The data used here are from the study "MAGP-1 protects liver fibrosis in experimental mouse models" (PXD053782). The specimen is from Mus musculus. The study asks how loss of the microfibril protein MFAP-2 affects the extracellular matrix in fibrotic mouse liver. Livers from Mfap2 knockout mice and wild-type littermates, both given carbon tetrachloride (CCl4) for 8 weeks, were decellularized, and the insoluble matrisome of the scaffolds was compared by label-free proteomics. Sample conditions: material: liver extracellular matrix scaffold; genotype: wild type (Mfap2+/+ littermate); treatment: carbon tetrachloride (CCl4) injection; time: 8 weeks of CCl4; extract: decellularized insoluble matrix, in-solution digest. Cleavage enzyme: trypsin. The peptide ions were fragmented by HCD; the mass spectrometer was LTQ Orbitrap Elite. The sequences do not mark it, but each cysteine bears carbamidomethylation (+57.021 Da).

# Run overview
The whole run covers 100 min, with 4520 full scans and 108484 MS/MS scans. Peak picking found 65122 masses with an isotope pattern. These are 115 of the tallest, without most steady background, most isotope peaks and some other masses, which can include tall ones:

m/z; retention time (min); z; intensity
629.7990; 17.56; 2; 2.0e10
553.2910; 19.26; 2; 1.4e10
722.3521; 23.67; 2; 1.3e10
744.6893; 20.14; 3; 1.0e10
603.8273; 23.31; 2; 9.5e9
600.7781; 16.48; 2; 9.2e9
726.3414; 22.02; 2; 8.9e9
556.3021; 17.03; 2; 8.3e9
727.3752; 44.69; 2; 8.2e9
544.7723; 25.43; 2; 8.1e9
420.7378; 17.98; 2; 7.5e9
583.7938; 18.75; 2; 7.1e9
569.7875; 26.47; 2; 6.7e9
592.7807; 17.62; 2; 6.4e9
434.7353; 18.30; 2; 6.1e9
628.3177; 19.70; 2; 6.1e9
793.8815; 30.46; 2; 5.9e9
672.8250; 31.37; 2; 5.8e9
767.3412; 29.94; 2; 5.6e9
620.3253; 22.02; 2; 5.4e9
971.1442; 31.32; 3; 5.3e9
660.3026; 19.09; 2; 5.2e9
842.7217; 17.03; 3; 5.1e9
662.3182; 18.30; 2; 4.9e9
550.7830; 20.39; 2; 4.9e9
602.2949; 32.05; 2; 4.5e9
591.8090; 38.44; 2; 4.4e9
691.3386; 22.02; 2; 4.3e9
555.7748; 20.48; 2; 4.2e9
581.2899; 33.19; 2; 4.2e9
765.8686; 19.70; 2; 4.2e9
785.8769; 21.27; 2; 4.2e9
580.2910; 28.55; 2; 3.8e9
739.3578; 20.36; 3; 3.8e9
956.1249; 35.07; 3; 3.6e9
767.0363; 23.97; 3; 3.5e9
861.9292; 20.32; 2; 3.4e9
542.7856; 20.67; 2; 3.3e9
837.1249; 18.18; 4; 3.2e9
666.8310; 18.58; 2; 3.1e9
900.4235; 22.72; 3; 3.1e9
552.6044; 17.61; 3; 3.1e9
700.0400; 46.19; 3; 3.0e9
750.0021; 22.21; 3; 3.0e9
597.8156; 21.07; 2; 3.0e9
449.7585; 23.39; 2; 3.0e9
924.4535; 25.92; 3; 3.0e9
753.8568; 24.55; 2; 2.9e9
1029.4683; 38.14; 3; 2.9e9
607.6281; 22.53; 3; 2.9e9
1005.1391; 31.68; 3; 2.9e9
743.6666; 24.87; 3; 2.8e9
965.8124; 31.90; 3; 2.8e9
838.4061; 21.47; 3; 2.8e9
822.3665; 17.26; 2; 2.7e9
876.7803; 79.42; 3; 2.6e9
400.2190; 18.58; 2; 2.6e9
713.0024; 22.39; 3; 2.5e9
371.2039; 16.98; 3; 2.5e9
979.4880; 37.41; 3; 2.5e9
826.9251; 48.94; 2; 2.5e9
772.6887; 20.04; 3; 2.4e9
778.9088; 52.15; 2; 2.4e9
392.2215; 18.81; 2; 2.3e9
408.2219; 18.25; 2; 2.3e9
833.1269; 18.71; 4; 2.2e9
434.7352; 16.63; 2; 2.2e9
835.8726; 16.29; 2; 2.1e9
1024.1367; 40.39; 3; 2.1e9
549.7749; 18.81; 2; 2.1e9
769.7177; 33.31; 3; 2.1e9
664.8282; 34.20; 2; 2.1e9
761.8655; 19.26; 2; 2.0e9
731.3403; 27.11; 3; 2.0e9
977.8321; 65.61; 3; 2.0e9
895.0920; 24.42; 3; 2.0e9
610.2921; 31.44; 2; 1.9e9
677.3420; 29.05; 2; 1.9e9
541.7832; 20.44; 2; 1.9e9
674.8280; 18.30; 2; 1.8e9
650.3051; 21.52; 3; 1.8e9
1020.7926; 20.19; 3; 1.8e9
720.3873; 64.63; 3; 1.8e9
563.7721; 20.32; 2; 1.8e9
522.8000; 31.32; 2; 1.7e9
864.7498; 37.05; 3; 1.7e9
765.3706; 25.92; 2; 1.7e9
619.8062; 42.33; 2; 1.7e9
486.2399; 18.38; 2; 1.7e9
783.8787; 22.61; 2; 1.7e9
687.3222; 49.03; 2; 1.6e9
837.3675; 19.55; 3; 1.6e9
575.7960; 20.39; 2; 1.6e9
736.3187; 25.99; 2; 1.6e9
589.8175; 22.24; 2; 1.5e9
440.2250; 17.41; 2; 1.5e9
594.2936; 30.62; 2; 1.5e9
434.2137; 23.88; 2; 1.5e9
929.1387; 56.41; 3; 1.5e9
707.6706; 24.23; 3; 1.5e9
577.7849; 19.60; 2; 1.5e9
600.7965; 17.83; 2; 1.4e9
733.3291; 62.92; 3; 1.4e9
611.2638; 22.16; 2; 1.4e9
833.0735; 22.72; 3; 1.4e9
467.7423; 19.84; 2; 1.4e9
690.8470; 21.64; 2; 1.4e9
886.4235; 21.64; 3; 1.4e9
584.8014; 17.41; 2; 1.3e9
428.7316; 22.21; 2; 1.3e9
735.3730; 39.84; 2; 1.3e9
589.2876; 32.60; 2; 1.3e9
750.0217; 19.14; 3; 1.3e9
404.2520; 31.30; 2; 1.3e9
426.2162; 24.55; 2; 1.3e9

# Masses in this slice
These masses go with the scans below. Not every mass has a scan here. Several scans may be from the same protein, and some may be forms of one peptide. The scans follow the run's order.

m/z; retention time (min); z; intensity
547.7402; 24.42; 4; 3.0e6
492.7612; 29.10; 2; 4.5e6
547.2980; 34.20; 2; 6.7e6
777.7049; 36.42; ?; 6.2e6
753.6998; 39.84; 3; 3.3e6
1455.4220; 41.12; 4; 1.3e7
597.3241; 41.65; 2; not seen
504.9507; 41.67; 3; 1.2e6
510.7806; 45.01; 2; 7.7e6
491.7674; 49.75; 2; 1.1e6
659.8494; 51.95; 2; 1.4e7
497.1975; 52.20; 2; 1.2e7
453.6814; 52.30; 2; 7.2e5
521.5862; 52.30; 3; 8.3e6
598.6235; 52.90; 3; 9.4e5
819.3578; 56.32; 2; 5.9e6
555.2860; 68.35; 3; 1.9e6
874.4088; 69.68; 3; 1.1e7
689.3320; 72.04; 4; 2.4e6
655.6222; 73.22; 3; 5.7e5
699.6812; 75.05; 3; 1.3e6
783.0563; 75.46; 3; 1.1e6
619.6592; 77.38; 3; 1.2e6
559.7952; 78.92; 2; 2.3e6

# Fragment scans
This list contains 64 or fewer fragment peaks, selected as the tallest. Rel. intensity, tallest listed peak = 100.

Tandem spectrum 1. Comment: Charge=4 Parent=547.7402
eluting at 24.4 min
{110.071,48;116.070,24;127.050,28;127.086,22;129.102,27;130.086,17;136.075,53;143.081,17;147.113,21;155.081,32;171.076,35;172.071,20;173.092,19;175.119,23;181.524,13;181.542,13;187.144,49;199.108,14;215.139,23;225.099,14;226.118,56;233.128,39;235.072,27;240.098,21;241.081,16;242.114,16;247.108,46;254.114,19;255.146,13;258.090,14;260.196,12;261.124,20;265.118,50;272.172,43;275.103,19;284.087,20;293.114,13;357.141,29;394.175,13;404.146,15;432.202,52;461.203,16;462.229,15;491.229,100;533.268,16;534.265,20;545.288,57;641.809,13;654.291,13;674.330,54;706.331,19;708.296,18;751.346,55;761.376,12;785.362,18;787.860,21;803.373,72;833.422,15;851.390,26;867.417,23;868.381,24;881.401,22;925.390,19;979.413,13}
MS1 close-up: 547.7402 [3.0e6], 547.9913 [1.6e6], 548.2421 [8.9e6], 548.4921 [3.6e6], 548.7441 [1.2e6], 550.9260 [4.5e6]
Putative peptide: GNEDTPYEAVHSHPYPCSK, probability 0.99
Protein: 3 beta-hydroxysteroid dehydrogenase type 7 (Hsd3b7, Q9EQC1)
Interpreted peaks: {"491.23": "y4", "751.35": "y6", "136.08": "imm Y", "110.07": "imm H", "129.10": "y1-18", "787.86": "y13^2", "147.11": "y1", "172.07": "b2", "284.09": "b3-17", "706.33": "y12^2", "130.09": "y1-17", "461.20": "internal PYEA", "654.29": "y5", "394.18": "y3", "641.81": "y11^2"}
Probable second peptide in the scan: EYEELCPR, 2+, precursor 548.24. Ions: y1 175.12, y2 272.17, b2 293.11, y3 432.20, y4 545.29, y5 674.33, y6 803.37

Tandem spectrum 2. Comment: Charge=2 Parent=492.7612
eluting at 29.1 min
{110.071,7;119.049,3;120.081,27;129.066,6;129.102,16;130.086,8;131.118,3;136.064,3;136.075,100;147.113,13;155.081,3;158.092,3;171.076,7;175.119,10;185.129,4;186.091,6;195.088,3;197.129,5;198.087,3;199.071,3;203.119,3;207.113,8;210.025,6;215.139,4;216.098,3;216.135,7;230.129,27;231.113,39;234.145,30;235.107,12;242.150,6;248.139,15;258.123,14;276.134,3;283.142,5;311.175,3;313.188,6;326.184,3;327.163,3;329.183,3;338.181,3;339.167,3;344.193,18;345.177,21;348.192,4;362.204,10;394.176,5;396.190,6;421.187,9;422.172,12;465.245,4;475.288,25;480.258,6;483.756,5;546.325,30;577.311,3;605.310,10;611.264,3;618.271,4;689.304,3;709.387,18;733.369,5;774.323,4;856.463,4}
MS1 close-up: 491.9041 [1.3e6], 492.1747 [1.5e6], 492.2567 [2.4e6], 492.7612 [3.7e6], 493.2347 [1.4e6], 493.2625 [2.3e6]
Putative peptide: QFYALQSK, probability 0.99
Protein: Neutrophil cytosol factor 4 (Ncf4, P97369)
Interpreted peaks: {"136.08": "imm Y", "546.33": "y5", "234.15": "y2", "120.08": "imm F", "475.29": "y4", "345.18": "y3-17", "344.19": "y3-18", "709.39": "y6", "129.10": "y1-18", "248.14": "a2", "258.12": "b2-18", "147.11": "y1", "235.11": "internal YA", "422.17": "b3-17", "362.20": "y3", "605.31": "b5-18", "421.19": "b3-18", "130.09": "y1-17", "207.11": "internal YA-28", "216.14": "y2-18", "242.15": "internal LQ", "313.19": "internal ALQ", "733.37": "b6-18", "483.76": "p-18^2", "348.19": "internal YAL", "856.46": "y7", "185.13": "internal AL", "276.13": "b2", "198.09": "internal QS-18", "329.18": "internal LQS", "216.10": "internal QS"}

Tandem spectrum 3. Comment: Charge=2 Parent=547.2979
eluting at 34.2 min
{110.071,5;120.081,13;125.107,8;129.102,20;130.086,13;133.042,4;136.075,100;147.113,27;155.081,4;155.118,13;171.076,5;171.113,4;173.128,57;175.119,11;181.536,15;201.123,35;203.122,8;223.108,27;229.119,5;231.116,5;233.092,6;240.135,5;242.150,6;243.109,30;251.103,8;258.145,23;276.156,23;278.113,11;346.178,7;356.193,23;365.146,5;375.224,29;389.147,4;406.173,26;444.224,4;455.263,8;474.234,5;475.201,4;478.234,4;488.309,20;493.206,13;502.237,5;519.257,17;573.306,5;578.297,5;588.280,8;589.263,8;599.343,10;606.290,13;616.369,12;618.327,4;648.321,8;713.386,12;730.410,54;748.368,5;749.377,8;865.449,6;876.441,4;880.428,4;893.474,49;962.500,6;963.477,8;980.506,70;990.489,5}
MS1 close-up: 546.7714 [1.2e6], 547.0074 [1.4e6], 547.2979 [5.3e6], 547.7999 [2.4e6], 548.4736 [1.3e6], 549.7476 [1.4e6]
Putative peptide: LSYNQLVEK, probability 0.99
Protein: Ubiquitin carboxyl-terminal hydrolase MINDY-1 (Mindy1, Q76LS9)
Interpreted peaks: {"136.08": "imm Y", "980.51": "y8", "173.13": "a2", "730.41": "y6", "893.47": "y7", "201.12": "b2", "243.11": "internal NQ", "375.22": "y3", "147.11": "y1", "223.11": "internal SY-28", "406.17": "internal YNQ", "356.19": "internal NQL", "258.15": "y2-18", "276.16": "y2", "129.10": "y1-18", "488.31": "y4", "519.26": "internal YNQL", "130.09": "y1-17", "493.21": "internal SYNQ", "606.29": "b5", "616.37": "y5", "713.39": "y6-17", "278.11": "internal YN", "599.34": "y5-17", "963.48": "y8-17", "455.26": "internal NQLV", "251.10": "internal SY", "589.26": "b5-17", "588.28": "b5-18", "346.18": "b3-18", "962.50": "y8-18", "233.09": "internal SY-18", "242.15": "internal QL", "365.15": "internal SYN", "578.30": "a5", "229.12": "internal VE", "478.23": "b4", "876.44": "y7-17"}

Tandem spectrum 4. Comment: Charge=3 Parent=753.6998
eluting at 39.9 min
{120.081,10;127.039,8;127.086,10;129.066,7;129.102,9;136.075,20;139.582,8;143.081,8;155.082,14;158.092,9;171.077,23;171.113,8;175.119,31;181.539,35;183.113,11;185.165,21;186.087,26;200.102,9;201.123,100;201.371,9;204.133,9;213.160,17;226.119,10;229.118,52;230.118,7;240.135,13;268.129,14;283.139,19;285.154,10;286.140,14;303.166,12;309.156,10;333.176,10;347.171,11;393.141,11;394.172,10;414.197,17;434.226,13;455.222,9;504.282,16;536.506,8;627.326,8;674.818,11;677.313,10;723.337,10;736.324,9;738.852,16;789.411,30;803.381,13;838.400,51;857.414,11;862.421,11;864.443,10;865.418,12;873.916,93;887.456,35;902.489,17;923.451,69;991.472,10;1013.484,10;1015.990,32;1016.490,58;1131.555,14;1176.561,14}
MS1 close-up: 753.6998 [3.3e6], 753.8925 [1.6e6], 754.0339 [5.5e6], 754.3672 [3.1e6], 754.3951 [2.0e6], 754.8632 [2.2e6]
Putative peptide: DLGQVAAQEAEREGATEETVR, probability 0.99
Protein: Methylthioribose-1-phosphate isomerase (Mri1, Q9CQT1)
Interpreted peaks: {"201.12": "a2", "873.92": "y16^2", "923.45": "y17^2", "1016.49": "y19^2 13C", "229.12": "b2", "838.40": "y15^2", "1015.99": "y19^2", "175.12": "y1", "186.09": "internal GQ", "414.20": "b4", "738.85": "y13^2", "504.28": "y4", "268.13": "b3-18", "286.14": "b3", "862.42": "y8", "991.47": "y9", "285.15": "internal GQV", "158.09": "y1-17", "200.10": "internal AQ", "171.11": "internal LG", "143.08": "internal AA", "129.07": "internal GA"}

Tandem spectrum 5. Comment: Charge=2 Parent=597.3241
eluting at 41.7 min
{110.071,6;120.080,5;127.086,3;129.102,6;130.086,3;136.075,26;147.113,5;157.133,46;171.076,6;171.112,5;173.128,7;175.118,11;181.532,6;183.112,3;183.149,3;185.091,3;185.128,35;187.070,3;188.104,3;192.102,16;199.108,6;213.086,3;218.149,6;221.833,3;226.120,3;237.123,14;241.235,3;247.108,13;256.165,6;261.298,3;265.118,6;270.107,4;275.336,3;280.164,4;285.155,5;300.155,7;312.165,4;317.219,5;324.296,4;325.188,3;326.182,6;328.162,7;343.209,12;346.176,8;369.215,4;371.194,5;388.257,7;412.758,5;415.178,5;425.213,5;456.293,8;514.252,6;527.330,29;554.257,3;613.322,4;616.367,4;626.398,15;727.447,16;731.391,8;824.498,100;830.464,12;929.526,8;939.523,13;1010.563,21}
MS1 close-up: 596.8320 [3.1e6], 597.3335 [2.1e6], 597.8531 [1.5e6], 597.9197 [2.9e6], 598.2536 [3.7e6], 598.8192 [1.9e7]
Putative peptide: YTVVDDIAVAK, probability 0.99
Protein: Alcohol dehydrogenase 1 (Adh1, P00329)
Interpreted peaks: {"136.08": "imm Y", "237.12": "a2", "247.11": "b2-18", "830.46": "y8", "346.18": "b3-18", "731.39": "y7", "929.53": "y9", "388.26": "y4", "300.16": "internal DIA", "129.10": "y1-18", "265.12": "b2", "218.15": "y2", "317.22": "y3", "147.11": "y1", "616.37": "y6", "130.09": "y1-17"}

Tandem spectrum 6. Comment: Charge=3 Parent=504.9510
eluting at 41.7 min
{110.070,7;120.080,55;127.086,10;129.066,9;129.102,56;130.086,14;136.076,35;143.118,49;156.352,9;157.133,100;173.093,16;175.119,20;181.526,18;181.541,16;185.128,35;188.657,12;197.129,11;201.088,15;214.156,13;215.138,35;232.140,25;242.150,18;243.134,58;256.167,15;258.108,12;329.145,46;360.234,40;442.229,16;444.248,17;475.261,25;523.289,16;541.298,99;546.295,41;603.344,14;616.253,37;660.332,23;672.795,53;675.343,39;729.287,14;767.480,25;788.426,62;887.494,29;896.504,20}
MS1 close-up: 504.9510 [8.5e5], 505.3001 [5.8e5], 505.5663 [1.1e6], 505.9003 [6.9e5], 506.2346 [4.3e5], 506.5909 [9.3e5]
Putative peptide: ALAEQLVLEAN[Deamidated]GRK, probability 0.99
Protein: 3 beta-hydroxysteroid dehydrogenase type 7 (Hsd3b7, Q9EQC1)
Interpreted peaks: {"157.13": "a2", "788.43": "y7", "129.10": "y1-18", "329.15": "internal AEQ", "546.30": "y5", "360.23": "y3", "675.34": "y6", "185.13": "b2", "887.49": "y8", "475.26": "y4", "444.25": "y8^2", "442.23": "internal LAEQ", "256.17": "b3", "130.09": "y1-17"}

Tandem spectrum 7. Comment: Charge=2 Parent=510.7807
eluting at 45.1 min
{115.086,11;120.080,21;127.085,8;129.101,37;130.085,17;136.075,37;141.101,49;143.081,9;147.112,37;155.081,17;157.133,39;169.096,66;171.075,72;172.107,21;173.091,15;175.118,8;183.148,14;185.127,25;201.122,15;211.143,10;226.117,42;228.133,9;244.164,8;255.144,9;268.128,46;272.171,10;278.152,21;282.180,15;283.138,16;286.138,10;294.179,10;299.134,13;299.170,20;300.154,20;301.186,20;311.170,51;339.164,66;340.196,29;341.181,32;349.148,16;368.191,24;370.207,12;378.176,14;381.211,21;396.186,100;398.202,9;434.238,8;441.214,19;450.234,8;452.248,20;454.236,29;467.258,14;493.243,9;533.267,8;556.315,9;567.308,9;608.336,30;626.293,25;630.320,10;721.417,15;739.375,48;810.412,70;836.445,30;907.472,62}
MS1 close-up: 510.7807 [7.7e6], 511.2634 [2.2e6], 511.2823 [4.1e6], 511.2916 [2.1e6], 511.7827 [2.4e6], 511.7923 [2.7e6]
Putative peptide: IPALNAYMK, probability 0.99
Protein: Neutrophil cytosol factor 4 (Ncf4, P97369)
Interpreted peaks: {"810.41": "y7", "907.47": "y8", "739.38": "y6", "136.08": "imm Y", "147.11": "y1", "129.10": "y1-18", "454.24": "y8^2", "626.29": "y5", "278.15": "y2", "299.17": "internal ALN", "441.21": "y3", "130.09": "y1-17", "349.15": "internal NAY", "282.18": "b3", "467.26": "internal PALNA", "183.15": "a2", "370.21": "internal ALNA", "211.14": "b2", "630.32": "internal PALNAY"}
Probable second peptide in the scan: IADLGVASFK, 2+, precursor 510.79. Ions: b2 185.13, y2 294.18, b3 300.15, y3 381.21, y4 452.25, y6 608.34, y7 721.42, y8 836.45

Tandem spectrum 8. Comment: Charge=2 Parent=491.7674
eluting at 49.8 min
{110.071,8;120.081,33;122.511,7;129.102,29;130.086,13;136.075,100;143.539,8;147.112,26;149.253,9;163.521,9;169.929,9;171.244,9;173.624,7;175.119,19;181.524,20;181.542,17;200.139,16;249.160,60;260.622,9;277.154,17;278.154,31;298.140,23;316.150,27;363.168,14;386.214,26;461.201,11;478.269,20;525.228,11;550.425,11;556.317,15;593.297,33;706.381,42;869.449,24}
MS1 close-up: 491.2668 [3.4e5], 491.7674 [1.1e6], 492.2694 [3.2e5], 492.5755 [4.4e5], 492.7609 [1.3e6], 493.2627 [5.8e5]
Putative peptide: IYIDSLMK, probability 0.99
Protein: E3 ubiquitin-protein ligase CBL-B (Cblb, Q3TTA7)
Interpreted peaks: {"136.08": "imm Y", "249.16": "a2", "706.38": "y6", "593.30": "y5", "278.15": "y2", "129.10": "y1-18", "316.15": "internal IDS", "147.11": "y1", "869.45": "y7", "298.14": "internal IDS-18", "478.27": "y4", "277.15": "b2", "130.09": "y1-17"}

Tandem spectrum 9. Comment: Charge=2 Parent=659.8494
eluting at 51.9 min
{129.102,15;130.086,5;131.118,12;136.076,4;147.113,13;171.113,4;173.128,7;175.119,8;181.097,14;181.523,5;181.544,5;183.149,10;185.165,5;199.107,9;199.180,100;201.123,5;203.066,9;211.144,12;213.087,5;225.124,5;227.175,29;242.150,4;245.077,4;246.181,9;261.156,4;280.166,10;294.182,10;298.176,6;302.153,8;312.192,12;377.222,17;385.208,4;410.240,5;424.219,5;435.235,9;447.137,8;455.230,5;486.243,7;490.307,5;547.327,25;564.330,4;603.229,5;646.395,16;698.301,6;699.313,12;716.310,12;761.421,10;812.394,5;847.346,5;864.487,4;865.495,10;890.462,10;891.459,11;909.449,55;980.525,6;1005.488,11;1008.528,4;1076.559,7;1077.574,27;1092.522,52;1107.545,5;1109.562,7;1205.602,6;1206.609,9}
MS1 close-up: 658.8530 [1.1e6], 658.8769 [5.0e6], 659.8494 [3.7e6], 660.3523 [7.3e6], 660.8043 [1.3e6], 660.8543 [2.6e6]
Putative peptide: LLSDEDVGLMVK, probability 0.99
Protein: Neutrophil cytosol factor 4 (Ncf4, P97369)
Interpreted peaks: {"199.18": "a2", "1092.52": "y10", "227.18": "b2", "547.33": "y5", "377.22": "y3", "646.40": "y6", "129.10": "y1-18", "147.11": "y1", "1005.49": "y9", "891.46": "y8 13C", "890.46": "y8", "761.42": "y7", "246.18": "y2", "203.07": "internal SD", "447.14": "internal SDED", "302.15": "internal GLM", "173.13": "internal LS-28", "1205.60": "y11", "130.09": "y1-17", "490.31": "y4", "201.12": "internal LS", "245.08": "internal DE", "385.21": "internal DVGL", "171.11": "internal GL"}

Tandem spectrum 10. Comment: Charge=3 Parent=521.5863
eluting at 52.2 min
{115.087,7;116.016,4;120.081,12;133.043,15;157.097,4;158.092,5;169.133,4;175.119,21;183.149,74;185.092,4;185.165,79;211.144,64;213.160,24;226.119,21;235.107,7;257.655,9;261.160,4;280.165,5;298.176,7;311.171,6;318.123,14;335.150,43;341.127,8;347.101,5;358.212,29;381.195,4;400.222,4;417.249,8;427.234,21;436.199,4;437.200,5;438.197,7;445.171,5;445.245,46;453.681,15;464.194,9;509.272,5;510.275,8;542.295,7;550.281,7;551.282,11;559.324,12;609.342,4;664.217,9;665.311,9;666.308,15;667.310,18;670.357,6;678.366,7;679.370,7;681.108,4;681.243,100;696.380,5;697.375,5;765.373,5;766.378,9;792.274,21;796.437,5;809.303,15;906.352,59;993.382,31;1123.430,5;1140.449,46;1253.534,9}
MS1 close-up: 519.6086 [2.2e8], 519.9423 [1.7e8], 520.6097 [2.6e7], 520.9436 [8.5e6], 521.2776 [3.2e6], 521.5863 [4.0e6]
Putative peptide: VIPLFSPQCGECR, probability 0.99
Protein: Alcohol dehydrogenase 1 (Adh1, P00329)
Interpreted peaks: {"681.24": "y5", "185.17": "a2", "183.15": "internal IP-28", "211.14": "internal IP", "906.35": "y7", "1140.45": "y9", "445.25": "internal PLFS", "335.15": "y2", "993.38": "y8", "358.21": "internal PLF", "213.16": "b2", "226.12": "internal PQ", "175.12": "y1", "792.27": "y6-17", "453.68": "y7^2", "133.04": "imm C(cam)", "809.30": "y6", "318.12": "y2-17", "120.08": "imm F", "664.22": "y5-17", "1253.53": "y10", "464.19": "y3", "341.13": "y5^2", "542.30": "internal PLFSP", "235.11": "internal FS", "670.36": "internal PLFSPQ", "347.10": "internal CGE", "1123.43": "y9-17", "158.09": "y1-17", "445.17": "y7-17^2", "261.16": "internal LF", "185.09": "internal SP", "157.10": "internal SP-28"}

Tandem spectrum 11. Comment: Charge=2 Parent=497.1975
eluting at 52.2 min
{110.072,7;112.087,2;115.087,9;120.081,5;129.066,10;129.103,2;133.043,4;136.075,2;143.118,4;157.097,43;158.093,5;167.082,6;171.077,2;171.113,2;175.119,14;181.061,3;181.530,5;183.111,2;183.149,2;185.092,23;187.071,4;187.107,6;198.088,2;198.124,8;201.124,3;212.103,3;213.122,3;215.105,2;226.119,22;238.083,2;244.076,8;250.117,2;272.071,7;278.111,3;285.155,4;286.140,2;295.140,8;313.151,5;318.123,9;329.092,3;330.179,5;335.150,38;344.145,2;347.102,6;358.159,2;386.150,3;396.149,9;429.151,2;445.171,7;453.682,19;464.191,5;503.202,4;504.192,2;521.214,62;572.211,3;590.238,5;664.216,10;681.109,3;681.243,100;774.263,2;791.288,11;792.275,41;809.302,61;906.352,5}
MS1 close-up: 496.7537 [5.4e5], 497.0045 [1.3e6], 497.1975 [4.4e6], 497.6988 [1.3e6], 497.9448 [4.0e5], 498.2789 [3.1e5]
Against scan 10, the neutral mass is about 569.36 Da lighter. Shared peaks include that scan's y1, y2, y3, y5, y6, y7 and y7^2.
Putative peptide: SPQCGECR, probability 0.99
Protein: Alcohol dehydrogenase 1 (Adh1, P00329)
Interpreted peaks: {"681.24": "y5", "521.21": "y4", "809.30": "y6", "157.10": "a2", "792.28": "y6-17", "335.15": "y2", "185.09": "b2", "226.12": "internal PQ", "453.68": "y7^2", "175.12": "y1", "791.29": "y6-18", "664.22": "y5-17", "396.15": "y6-18^2", "318.12": "y2-17", "198.12": "internal PQ-28", "295.14": "b3-18", "445.17": "y7-17^2", "347.10": "internal CGE", "167.08": "b2-18", "464.19": "y3", "158.09": "y1-17", "906.35": "y7", "313.15": "b3", "503.20": "y4-18", "133.04": "imm C(cam)", "187.07": "internal GE", "285.16": "a3", "572.21": "internal PQCGE", "329.09": "internal CGE-18", "386.15": "internal PQC", "504.19": "y4-17", "112.09": "imm R-17"}

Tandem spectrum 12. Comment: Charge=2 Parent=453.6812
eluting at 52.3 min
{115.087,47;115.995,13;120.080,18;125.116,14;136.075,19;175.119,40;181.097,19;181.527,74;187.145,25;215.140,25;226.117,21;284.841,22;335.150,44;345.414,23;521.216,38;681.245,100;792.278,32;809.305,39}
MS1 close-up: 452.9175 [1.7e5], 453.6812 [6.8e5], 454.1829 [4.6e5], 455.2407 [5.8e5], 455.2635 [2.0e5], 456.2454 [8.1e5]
Compared with scan 11, this peptide measures about 87.03 Da lighter. The peaks in common include that scan's y1, y2, y4, y5 and y6. Shifted by that mass: that scan's b3 to 226.12 (b2 here).
Putative peptide: PQCGECR, probability 0.99
Protein: Alcohol dehydrogenase 1 (Adh1, P00329)
Interpreted peaks: {"681.25": "y5", "335.15": "y2", "175.12": "y1", "809.31": "y6", "521.22": "y4", "792.28": "y6-17", "226.12": "b2"}

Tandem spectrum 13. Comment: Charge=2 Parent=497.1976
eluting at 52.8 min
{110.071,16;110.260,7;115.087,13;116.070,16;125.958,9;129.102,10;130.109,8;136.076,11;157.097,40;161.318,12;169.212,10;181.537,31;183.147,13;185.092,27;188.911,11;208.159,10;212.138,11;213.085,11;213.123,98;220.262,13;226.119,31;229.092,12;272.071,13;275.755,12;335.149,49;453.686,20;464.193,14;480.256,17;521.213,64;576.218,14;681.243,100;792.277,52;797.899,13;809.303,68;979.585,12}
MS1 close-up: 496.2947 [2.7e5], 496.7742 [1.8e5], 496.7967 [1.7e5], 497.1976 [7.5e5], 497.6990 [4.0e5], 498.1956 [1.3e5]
Same precursor as scan 11. Recurring here: scan 11's b2, y2, y3, y4, y5, y6 and y7^2.
Putative peptide: SPQCGECR, probability 0.99
Protein: Alcohol dehydrogenase 1 (Adh1, P00329)
Interpreted peaks: {"681.24": "y5", "809.30": "y6", "521.21": "y4", "792.28": "y6-17", "335.15": "y2", "157.10": "a2", "226.12": "internal PQ", "185.09": "b2", "453.69": "y7^2", "464.19": "y3"}

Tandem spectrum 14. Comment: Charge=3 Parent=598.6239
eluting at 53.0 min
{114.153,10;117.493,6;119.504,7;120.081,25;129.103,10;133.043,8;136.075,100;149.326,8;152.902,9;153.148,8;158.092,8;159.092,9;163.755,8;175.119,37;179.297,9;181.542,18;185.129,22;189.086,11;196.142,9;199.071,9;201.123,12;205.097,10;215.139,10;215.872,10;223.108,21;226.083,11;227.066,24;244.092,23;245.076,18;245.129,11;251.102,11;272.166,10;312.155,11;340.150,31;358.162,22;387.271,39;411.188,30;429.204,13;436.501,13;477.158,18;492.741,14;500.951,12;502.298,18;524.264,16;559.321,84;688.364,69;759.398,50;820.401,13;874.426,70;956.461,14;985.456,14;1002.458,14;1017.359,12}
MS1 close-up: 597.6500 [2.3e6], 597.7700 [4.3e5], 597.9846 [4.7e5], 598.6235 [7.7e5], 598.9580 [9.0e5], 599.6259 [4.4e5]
Putative peptide: EDIALSYQDAEGDLVR, probability 0.99
Protein: Neutrophil cytosol factor 4 (Ncf4, P97369)
Interpreted peaks: {"136.08": "imm Y", "559.32": "y5", "874.43": "y8", "688.36": "y6", "759.40": "y7", "387.27": "y3", "175.12": "y1", "340.15": "b3-18", "411.19": "b4-18", "227.07": "b2-18", "244.09": "internal QD", "185.13": "internal IA", "358.16": "b3", "223.11": "internal SY-28", "245.08": "b2", "502.30": "y4", "524.26": "b5-18", "985.46": "y9-17", "492.74": "y9-18^2", "429.20": "b4", "201.12": "internal LS", "251.10": "internal SY", "158.09": "y1-17"}

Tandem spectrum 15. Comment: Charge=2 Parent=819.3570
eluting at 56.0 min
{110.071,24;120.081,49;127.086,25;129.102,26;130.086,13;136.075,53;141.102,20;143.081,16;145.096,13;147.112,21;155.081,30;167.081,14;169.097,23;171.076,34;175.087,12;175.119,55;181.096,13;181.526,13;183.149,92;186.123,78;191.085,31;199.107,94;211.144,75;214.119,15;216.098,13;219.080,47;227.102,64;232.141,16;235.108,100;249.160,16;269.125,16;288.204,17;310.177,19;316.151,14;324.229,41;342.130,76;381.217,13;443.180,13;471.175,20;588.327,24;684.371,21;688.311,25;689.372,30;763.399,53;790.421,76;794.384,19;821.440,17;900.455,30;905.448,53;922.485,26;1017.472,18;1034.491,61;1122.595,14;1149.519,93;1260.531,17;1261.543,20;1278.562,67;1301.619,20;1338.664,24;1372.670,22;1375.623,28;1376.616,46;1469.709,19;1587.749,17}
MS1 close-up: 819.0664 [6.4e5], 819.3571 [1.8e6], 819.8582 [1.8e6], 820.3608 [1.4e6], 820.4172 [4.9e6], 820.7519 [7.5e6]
Putative peptide: DFPEDEDTTNWLR, probability 0.99
Protein: Neutrophil cytosol factor 4 (Ncf4, P97369)
Interpreted peaks: {"235.11": "a2", "1149.52": "y9", "342.13": "internal PED", "790.42": "y6", "1278.56": "y10", "1034.49": "y8", "175.12": "y1", "905.45": "y7", "120.08": "imm F", "1376.62": "y11 13C", "689.37": "y5", "1375.62": "y11", "688.31": "y11^2", "588.33": "y4", "471.18": "internal PEDE", "1261.54": "y10-17", "1017.47": "y8-17", "288.20": "y2"}

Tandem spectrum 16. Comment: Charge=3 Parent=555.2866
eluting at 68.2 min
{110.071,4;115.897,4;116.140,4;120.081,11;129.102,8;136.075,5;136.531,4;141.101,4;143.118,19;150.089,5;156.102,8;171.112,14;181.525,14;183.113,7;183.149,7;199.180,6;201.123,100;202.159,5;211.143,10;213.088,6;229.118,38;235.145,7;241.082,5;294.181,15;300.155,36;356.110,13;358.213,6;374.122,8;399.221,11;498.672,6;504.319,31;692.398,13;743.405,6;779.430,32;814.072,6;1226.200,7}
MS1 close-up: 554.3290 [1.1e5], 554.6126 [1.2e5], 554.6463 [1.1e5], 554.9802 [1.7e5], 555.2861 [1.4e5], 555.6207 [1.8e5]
Putative peptide: DIAVEEDLSSTPLFK, probability 0.99
Protein: Neutrophil cytosol factor 4 (Ncf4, P97369)
Interpreted peaks: {"201.12": "a2", "229.12": "b2", "300.16": "b3", "779.43": "y7", "504.32": "y4", "143.12": "internal AV-28", "294.18": "y2", "171.11": "internal AV", "692.40": "y6", "356.11": "internal EED-18", "120.08": "imm F", "399.22": "b4", "211.14": "internal PL", "129.10": "y1-18", "374.12": "internal EED", "183.15": "internal PL-28", "358.21": "internal PLF"}

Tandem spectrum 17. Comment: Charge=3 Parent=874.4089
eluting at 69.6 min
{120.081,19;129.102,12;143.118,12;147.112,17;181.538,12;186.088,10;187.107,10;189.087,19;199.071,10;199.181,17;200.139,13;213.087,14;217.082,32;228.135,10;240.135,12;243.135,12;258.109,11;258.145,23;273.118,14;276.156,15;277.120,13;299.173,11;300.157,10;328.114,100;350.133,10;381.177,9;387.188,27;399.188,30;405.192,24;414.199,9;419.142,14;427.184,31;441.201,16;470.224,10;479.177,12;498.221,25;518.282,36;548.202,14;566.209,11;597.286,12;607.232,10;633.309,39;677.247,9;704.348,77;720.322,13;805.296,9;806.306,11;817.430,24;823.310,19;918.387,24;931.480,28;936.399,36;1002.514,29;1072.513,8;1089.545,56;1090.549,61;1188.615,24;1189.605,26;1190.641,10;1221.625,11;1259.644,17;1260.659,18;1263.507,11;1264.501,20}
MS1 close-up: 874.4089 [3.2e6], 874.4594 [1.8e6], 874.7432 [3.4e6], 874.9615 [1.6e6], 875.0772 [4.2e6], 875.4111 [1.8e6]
Putative peptide: SESDFEQLPDDVAVSANIADIEEK, probability 0.99
Protein: Neutrophil cytosol factor 4 (Ncf4, P97369)
Interpreted peaks: {"328.11": "internal PDD", "704.35": "y6", "1090.55": "y10 13C", "1089.55": "y10", "633.31": "y5", "936.40": "b8", "518.28": "y4", "217.08": "b2", "427.18": "internal PDDV", "1002.51": "y9", "931.48": "y8", "387.19": "y3-18", "498.22": "internal PDDVA", "918.39": "b8-18", "817.43": "y7", "405.19": "y3", "1188.62": "y11", "258.15": "y2-18", "823.31": "b7", "120.08": "imm F", "189.09": "a2", "147.11": "y1", "1259.64": "y12", "441.20": "internal LPDD", "276.16": "y2", "213.09": "internal PD", "548.20": "b5-18", "273.12": "internal SAN", "419.14": "b4", "200.14": "internal NI-28", "277.12": "internal FE", "129.10": "y1-18", "243.14": "internal IE", "479.18": "internal ESDF", "597.29": "internal PDDVAV", "258.11": "internal EQ", "566.21": "b5", "299.17": "internal ANI", "1263.51": "b11", "300.16": "internal IAD", "199.07": "b2-18", "186.09": "internal AN", "228.14": "internal NI", "350.13": "internal SDF", "187.11": "internal VS", "805.30": "b7-18", "677.25": "b6-18", "414.20": "internal NIAD", "1072.51": "y10-17"}

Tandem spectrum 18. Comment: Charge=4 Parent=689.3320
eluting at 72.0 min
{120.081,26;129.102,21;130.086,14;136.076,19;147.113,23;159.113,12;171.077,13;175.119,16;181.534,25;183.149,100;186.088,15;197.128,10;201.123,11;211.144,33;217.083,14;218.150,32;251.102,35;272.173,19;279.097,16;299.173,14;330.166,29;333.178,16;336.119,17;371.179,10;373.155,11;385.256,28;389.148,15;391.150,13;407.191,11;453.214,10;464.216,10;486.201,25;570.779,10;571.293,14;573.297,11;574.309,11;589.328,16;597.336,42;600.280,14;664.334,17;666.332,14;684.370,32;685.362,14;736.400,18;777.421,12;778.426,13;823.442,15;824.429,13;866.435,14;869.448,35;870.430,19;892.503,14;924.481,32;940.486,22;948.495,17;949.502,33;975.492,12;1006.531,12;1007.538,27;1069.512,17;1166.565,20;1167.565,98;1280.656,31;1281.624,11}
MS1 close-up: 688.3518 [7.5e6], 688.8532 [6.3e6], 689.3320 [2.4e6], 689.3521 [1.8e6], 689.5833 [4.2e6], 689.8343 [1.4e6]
Putative peptide: VSDDTVMHLATAEALMEAGQSPDLPR, probability 0.90
Protein: ADP-ribosylhydrolase ARH1 (Adprh, P54923)
Interpreted peaks: {"597.34": "y5", "869.45": "y8", "684.37": "y6", "385.26": "y3", "940.49": "y9", "272.17": "y2", "870.43": "y17-17^2", "1069.51": "b10", "175.12": "y1", "299.17": "y5^2", "159.11": "a2"}

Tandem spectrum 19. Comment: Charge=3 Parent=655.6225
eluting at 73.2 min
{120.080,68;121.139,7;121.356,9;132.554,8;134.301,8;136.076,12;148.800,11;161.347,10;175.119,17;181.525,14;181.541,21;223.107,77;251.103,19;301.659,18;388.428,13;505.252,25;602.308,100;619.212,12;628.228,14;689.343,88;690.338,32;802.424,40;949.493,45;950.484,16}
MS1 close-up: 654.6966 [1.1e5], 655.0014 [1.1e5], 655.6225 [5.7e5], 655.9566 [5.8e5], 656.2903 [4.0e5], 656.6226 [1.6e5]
Putative peptide: SYEDFNMEFLSPCGLR, probability 0.90
Protein: 3 beta-hydroxysteroid dehydrogenase type 7 (Hsd3b7, Q9EQC1)
Interpreted peaks: {"602.31": "y5", "689.34": "y6", "223.11": "a2", "120.08": "imm F", "949.49": "y8", "802.42": "y7", "505.25": "y4", "251.10": "b2", "301.66": "y5^2", "175.12": "y1", "136.08": "imm Y"}

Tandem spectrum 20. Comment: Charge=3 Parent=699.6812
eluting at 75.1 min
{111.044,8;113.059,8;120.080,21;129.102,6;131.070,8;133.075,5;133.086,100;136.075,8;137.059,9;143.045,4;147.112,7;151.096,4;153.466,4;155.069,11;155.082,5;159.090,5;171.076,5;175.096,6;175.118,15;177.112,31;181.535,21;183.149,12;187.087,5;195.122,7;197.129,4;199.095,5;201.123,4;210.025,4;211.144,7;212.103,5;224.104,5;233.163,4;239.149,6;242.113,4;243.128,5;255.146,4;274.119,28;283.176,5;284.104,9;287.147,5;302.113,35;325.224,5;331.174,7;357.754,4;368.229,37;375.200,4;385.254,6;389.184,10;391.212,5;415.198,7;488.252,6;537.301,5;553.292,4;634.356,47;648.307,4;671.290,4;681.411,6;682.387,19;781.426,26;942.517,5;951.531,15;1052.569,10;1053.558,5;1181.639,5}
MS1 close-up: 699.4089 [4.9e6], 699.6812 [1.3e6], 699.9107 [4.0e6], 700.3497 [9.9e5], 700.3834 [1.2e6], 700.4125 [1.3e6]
Putative peptide: DWLEGTSQGATGIFPGSFVK, probability 0.90
Protein: Neutrophil cytosol factor 4 (Ncf4, P97369)
Interpreted peaks: {"634.36": "y6", "302.11": "b2", "274.12": "a2", "781.43": "y7", "120.08": "imm F", "951.53": "y9", "389.18": "internal FPGS", "1052.57": "y10", "284.10": "b2-18", "415.20": "b3", "147.11": "y1", "488.25": "internal PGSFV", "129.10": "y1-18", "224.10": "internal PGS-18", "159.09": "imm W", "537.30": "y5", "391.21": "y7^2", "242.11": "internal PGS", "197.13": "y3^2"}

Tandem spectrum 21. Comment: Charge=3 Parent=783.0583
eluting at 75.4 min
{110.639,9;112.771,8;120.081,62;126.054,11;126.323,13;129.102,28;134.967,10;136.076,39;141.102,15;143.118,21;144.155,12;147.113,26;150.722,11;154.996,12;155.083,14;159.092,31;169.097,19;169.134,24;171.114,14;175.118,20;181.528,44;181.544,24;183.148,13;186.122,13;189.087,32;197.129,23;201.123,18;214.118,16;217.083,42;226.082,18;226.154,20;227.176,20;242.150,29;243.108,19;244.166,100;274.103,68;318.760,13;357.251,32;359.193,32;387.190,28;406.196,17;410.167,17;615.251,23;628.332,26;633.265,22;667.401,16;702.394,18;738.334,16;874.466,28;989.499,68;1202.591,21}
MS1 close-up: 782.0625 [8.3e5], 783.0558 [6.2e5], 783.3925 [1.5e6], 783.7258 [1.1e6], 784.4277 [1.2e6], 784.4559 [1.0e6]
Putative peptide: SEGLQLNFQQNVDDAMTVLPK, probability 0.99
Protein: Ubiquitin carboxyl-terminal hydrolase MINDY-1 (Mindy1, Q76LS9)
Interpreted peaks: {"244.17": "y2", "274.10": "b3", "989.50": "y9", "120.08": "imm F", "217.08": "b2", "189.09": "a2", "359.19": "a4", "357.25": "y3", "242.15": "internal LQ", "129.10": "y1-18", "387.19": "b4", "874.47": "y8", "628.33": "b6", "147.11": "y1", "143.12": "internal GL-28", "1202.59": "y11", "226.15": "y2-18", "243.11": "internal QN", "201.12": "internal TV", "214.12": "internal NV", "171.11": "internal GL", "186.12": "internal NV-28"}

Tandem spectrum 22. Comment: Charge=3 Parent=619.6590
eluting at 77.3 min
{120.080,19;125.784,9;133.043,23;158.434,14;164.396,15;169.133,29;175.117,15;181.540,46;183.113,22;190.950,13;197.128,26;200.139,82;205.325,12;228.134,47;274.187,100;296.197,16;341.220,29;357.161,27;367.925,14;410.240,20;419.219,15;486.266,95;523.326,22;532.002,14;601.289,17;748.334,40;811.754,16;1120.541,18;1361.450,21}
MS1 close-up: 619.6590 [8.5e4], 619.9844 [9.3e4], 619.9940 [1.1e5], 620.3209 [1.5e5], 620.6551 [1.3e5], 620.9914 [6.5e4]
Putative peptide: NLLSLPVCVLM[Oxidation]DPDVR, probability 0.90
Protein: Neutrophil cytosol factor 4 (Ncf4, P97369)
Interpreted peaks: {"274.19": "y2", "486.27": "y4", "200.14": "a2", "228.13": "b2", "748.33": "y6", "341.22": "b3", "169.13": "internal PV-28", "357.16": "internal PVC", "197.13": "internal PV", "133.04": "imm C(cam)", "523.33": "b5-18", "410.24": "b4-18", "601.29": "y5", "175.12": "y1"}

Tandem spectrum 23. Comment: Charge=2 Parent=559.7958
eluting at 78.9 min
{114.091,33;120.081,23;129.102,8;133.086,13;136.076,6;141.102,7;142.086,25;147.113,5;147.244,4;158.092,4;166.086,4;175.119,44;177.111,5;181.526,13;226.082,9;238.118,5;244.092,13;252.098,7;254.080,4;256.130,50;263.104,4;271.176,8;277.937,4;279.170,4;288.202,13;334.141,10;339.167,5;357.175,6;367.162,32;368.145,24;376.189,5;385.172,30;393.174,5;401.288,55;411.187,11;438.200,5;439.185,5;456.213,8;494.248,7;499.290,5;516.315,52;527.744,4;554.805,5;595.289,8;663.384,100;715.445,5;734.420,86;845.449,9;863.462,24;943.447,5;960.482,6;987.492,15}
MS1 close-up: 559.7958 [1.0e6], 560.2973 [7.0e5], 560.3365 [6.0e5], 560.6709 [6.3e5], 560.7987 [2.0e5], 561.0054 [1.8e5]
Putative peptide: [Formyl]-INEAFDLLR, probability 0.85; else anything else, probability 0.15
Protein: Alcohol dehydrogenase 1 (Adh1, P00329)
Interpreted peaks: {"663.38": "y5", "734.42": "y6", "401.29": "y3", "516.32": "y4", "256.13": "b2", "175.12": "y1", "114.09": "a1", "367.16": "b3-18", "385.17": "b3", "142.09": "b1", "863.46": "y7", "368.15": "b3-17", "120.08": "imm F", "288.20": "y2", "244.09": "internal NE", "334.14": "internal AFD", "226.08": "internal NE-18", "845.45": "y7-18", "271.18": "y2-17", "456.21": "b4", "960.48": "y8-17", "357.18": "a3", "238.12": "b2-18", "376.19": "internal FDL", "439.19": "b4-17", "438.20": "b4-18", "499.29": "y4-17", "158.09": "y1-17", "263.10": "internal FD"}

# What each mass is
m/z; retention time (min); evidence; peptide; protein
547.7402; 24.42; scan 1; GNEDTPYEAVHSHPYPCSK; Hsd3b7
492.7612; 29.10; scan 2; QFYALQSK; Ncf4
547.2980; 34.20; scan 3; LSYNQLVEK; Mindy1
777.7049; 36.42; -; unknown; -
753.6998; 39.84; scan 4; DLGQVAAQEAEREGATEETVR; Mri1
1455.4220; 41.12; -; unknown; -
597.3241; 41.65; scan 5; YTVVDDIAVAK; Adh1
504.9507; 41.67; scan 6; ALAEQLVLEAN[Deamidated]GRK; Hsd3b7
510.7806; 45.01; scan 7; IPALNAYMK; Ncf4
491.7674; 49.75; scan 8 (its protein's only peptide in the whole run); IYIDSLMK; Cblb (rests on one peptide)
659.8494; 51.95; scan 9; LLSDEDVGLMVK; Ncf4
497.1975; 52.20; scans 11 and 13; SPQCGECR; Adh1
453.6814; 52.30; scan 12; PQCGECR; Adh1
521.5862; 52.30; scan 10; VIPLFSPQCGECR; Adh1
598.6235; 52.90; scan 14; EDIALSYQDAEGDLVR; Ncf4
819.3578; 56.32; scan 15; DFPEDEDTTNWLR; Ncf4
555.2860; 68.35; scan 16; DIAVEEDLSSTPLFK; Ncf4
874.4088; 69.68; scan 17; SESDFEQLPDDVAVSANIADIEEK; Ncf4
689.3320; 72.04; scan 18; VSDDTVMHLATAEALMEAGQSPDLPR; Adprh
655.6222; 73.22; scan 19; SYEDFNMEFLSPCGLR; Hsd3b7
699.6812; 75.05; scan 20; DWLEGTSQGATGIFPGSFVK; Ncf4
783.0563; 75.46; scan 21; SEGLQLNFQQNVDDAMTVLPK; Mindy1
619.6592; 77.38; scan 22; NLLSLPVCVLM[Oxidation]DPDVR; Ncf4
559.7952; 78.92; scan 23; [Formyl]-INEAFDLLR; Adh1

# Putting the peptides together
- Scans 1, 6 and 19: 3 peptides of 3 beta-hydroxysteroid dehydrogenase type 7 (Hsd3b7, Q9EQC1). These scans cover residues 145-177 and 267-282 of its 369 residues.
- Scans 2, 7, 9, 14, 15, 16, 17, 20 and 22: 9 peptides of Neutrophil cytosol factor 4 (Ncf4, P97369). These scans cover residues 9-32, 61-68, 106-130, 206-225, 229-241, 254-268 and 281-308 of its 339 residues.
- Scans 3 and 21: 2 peptides of Ubiquitin carboxyl-terminal hydrolase MINDY-1 (Mindy1, Q76LS9). These scans cover residues 183-203 and 256-264 of its 468 residues.
- Scans 5, 10, 11, 12, 13 and 23: 5 peptides of Alcohol dehydrogenase 1 (Adh1, P00329). These scans cover residues 90-102, 150-160 and 356-364 of its 375 residues.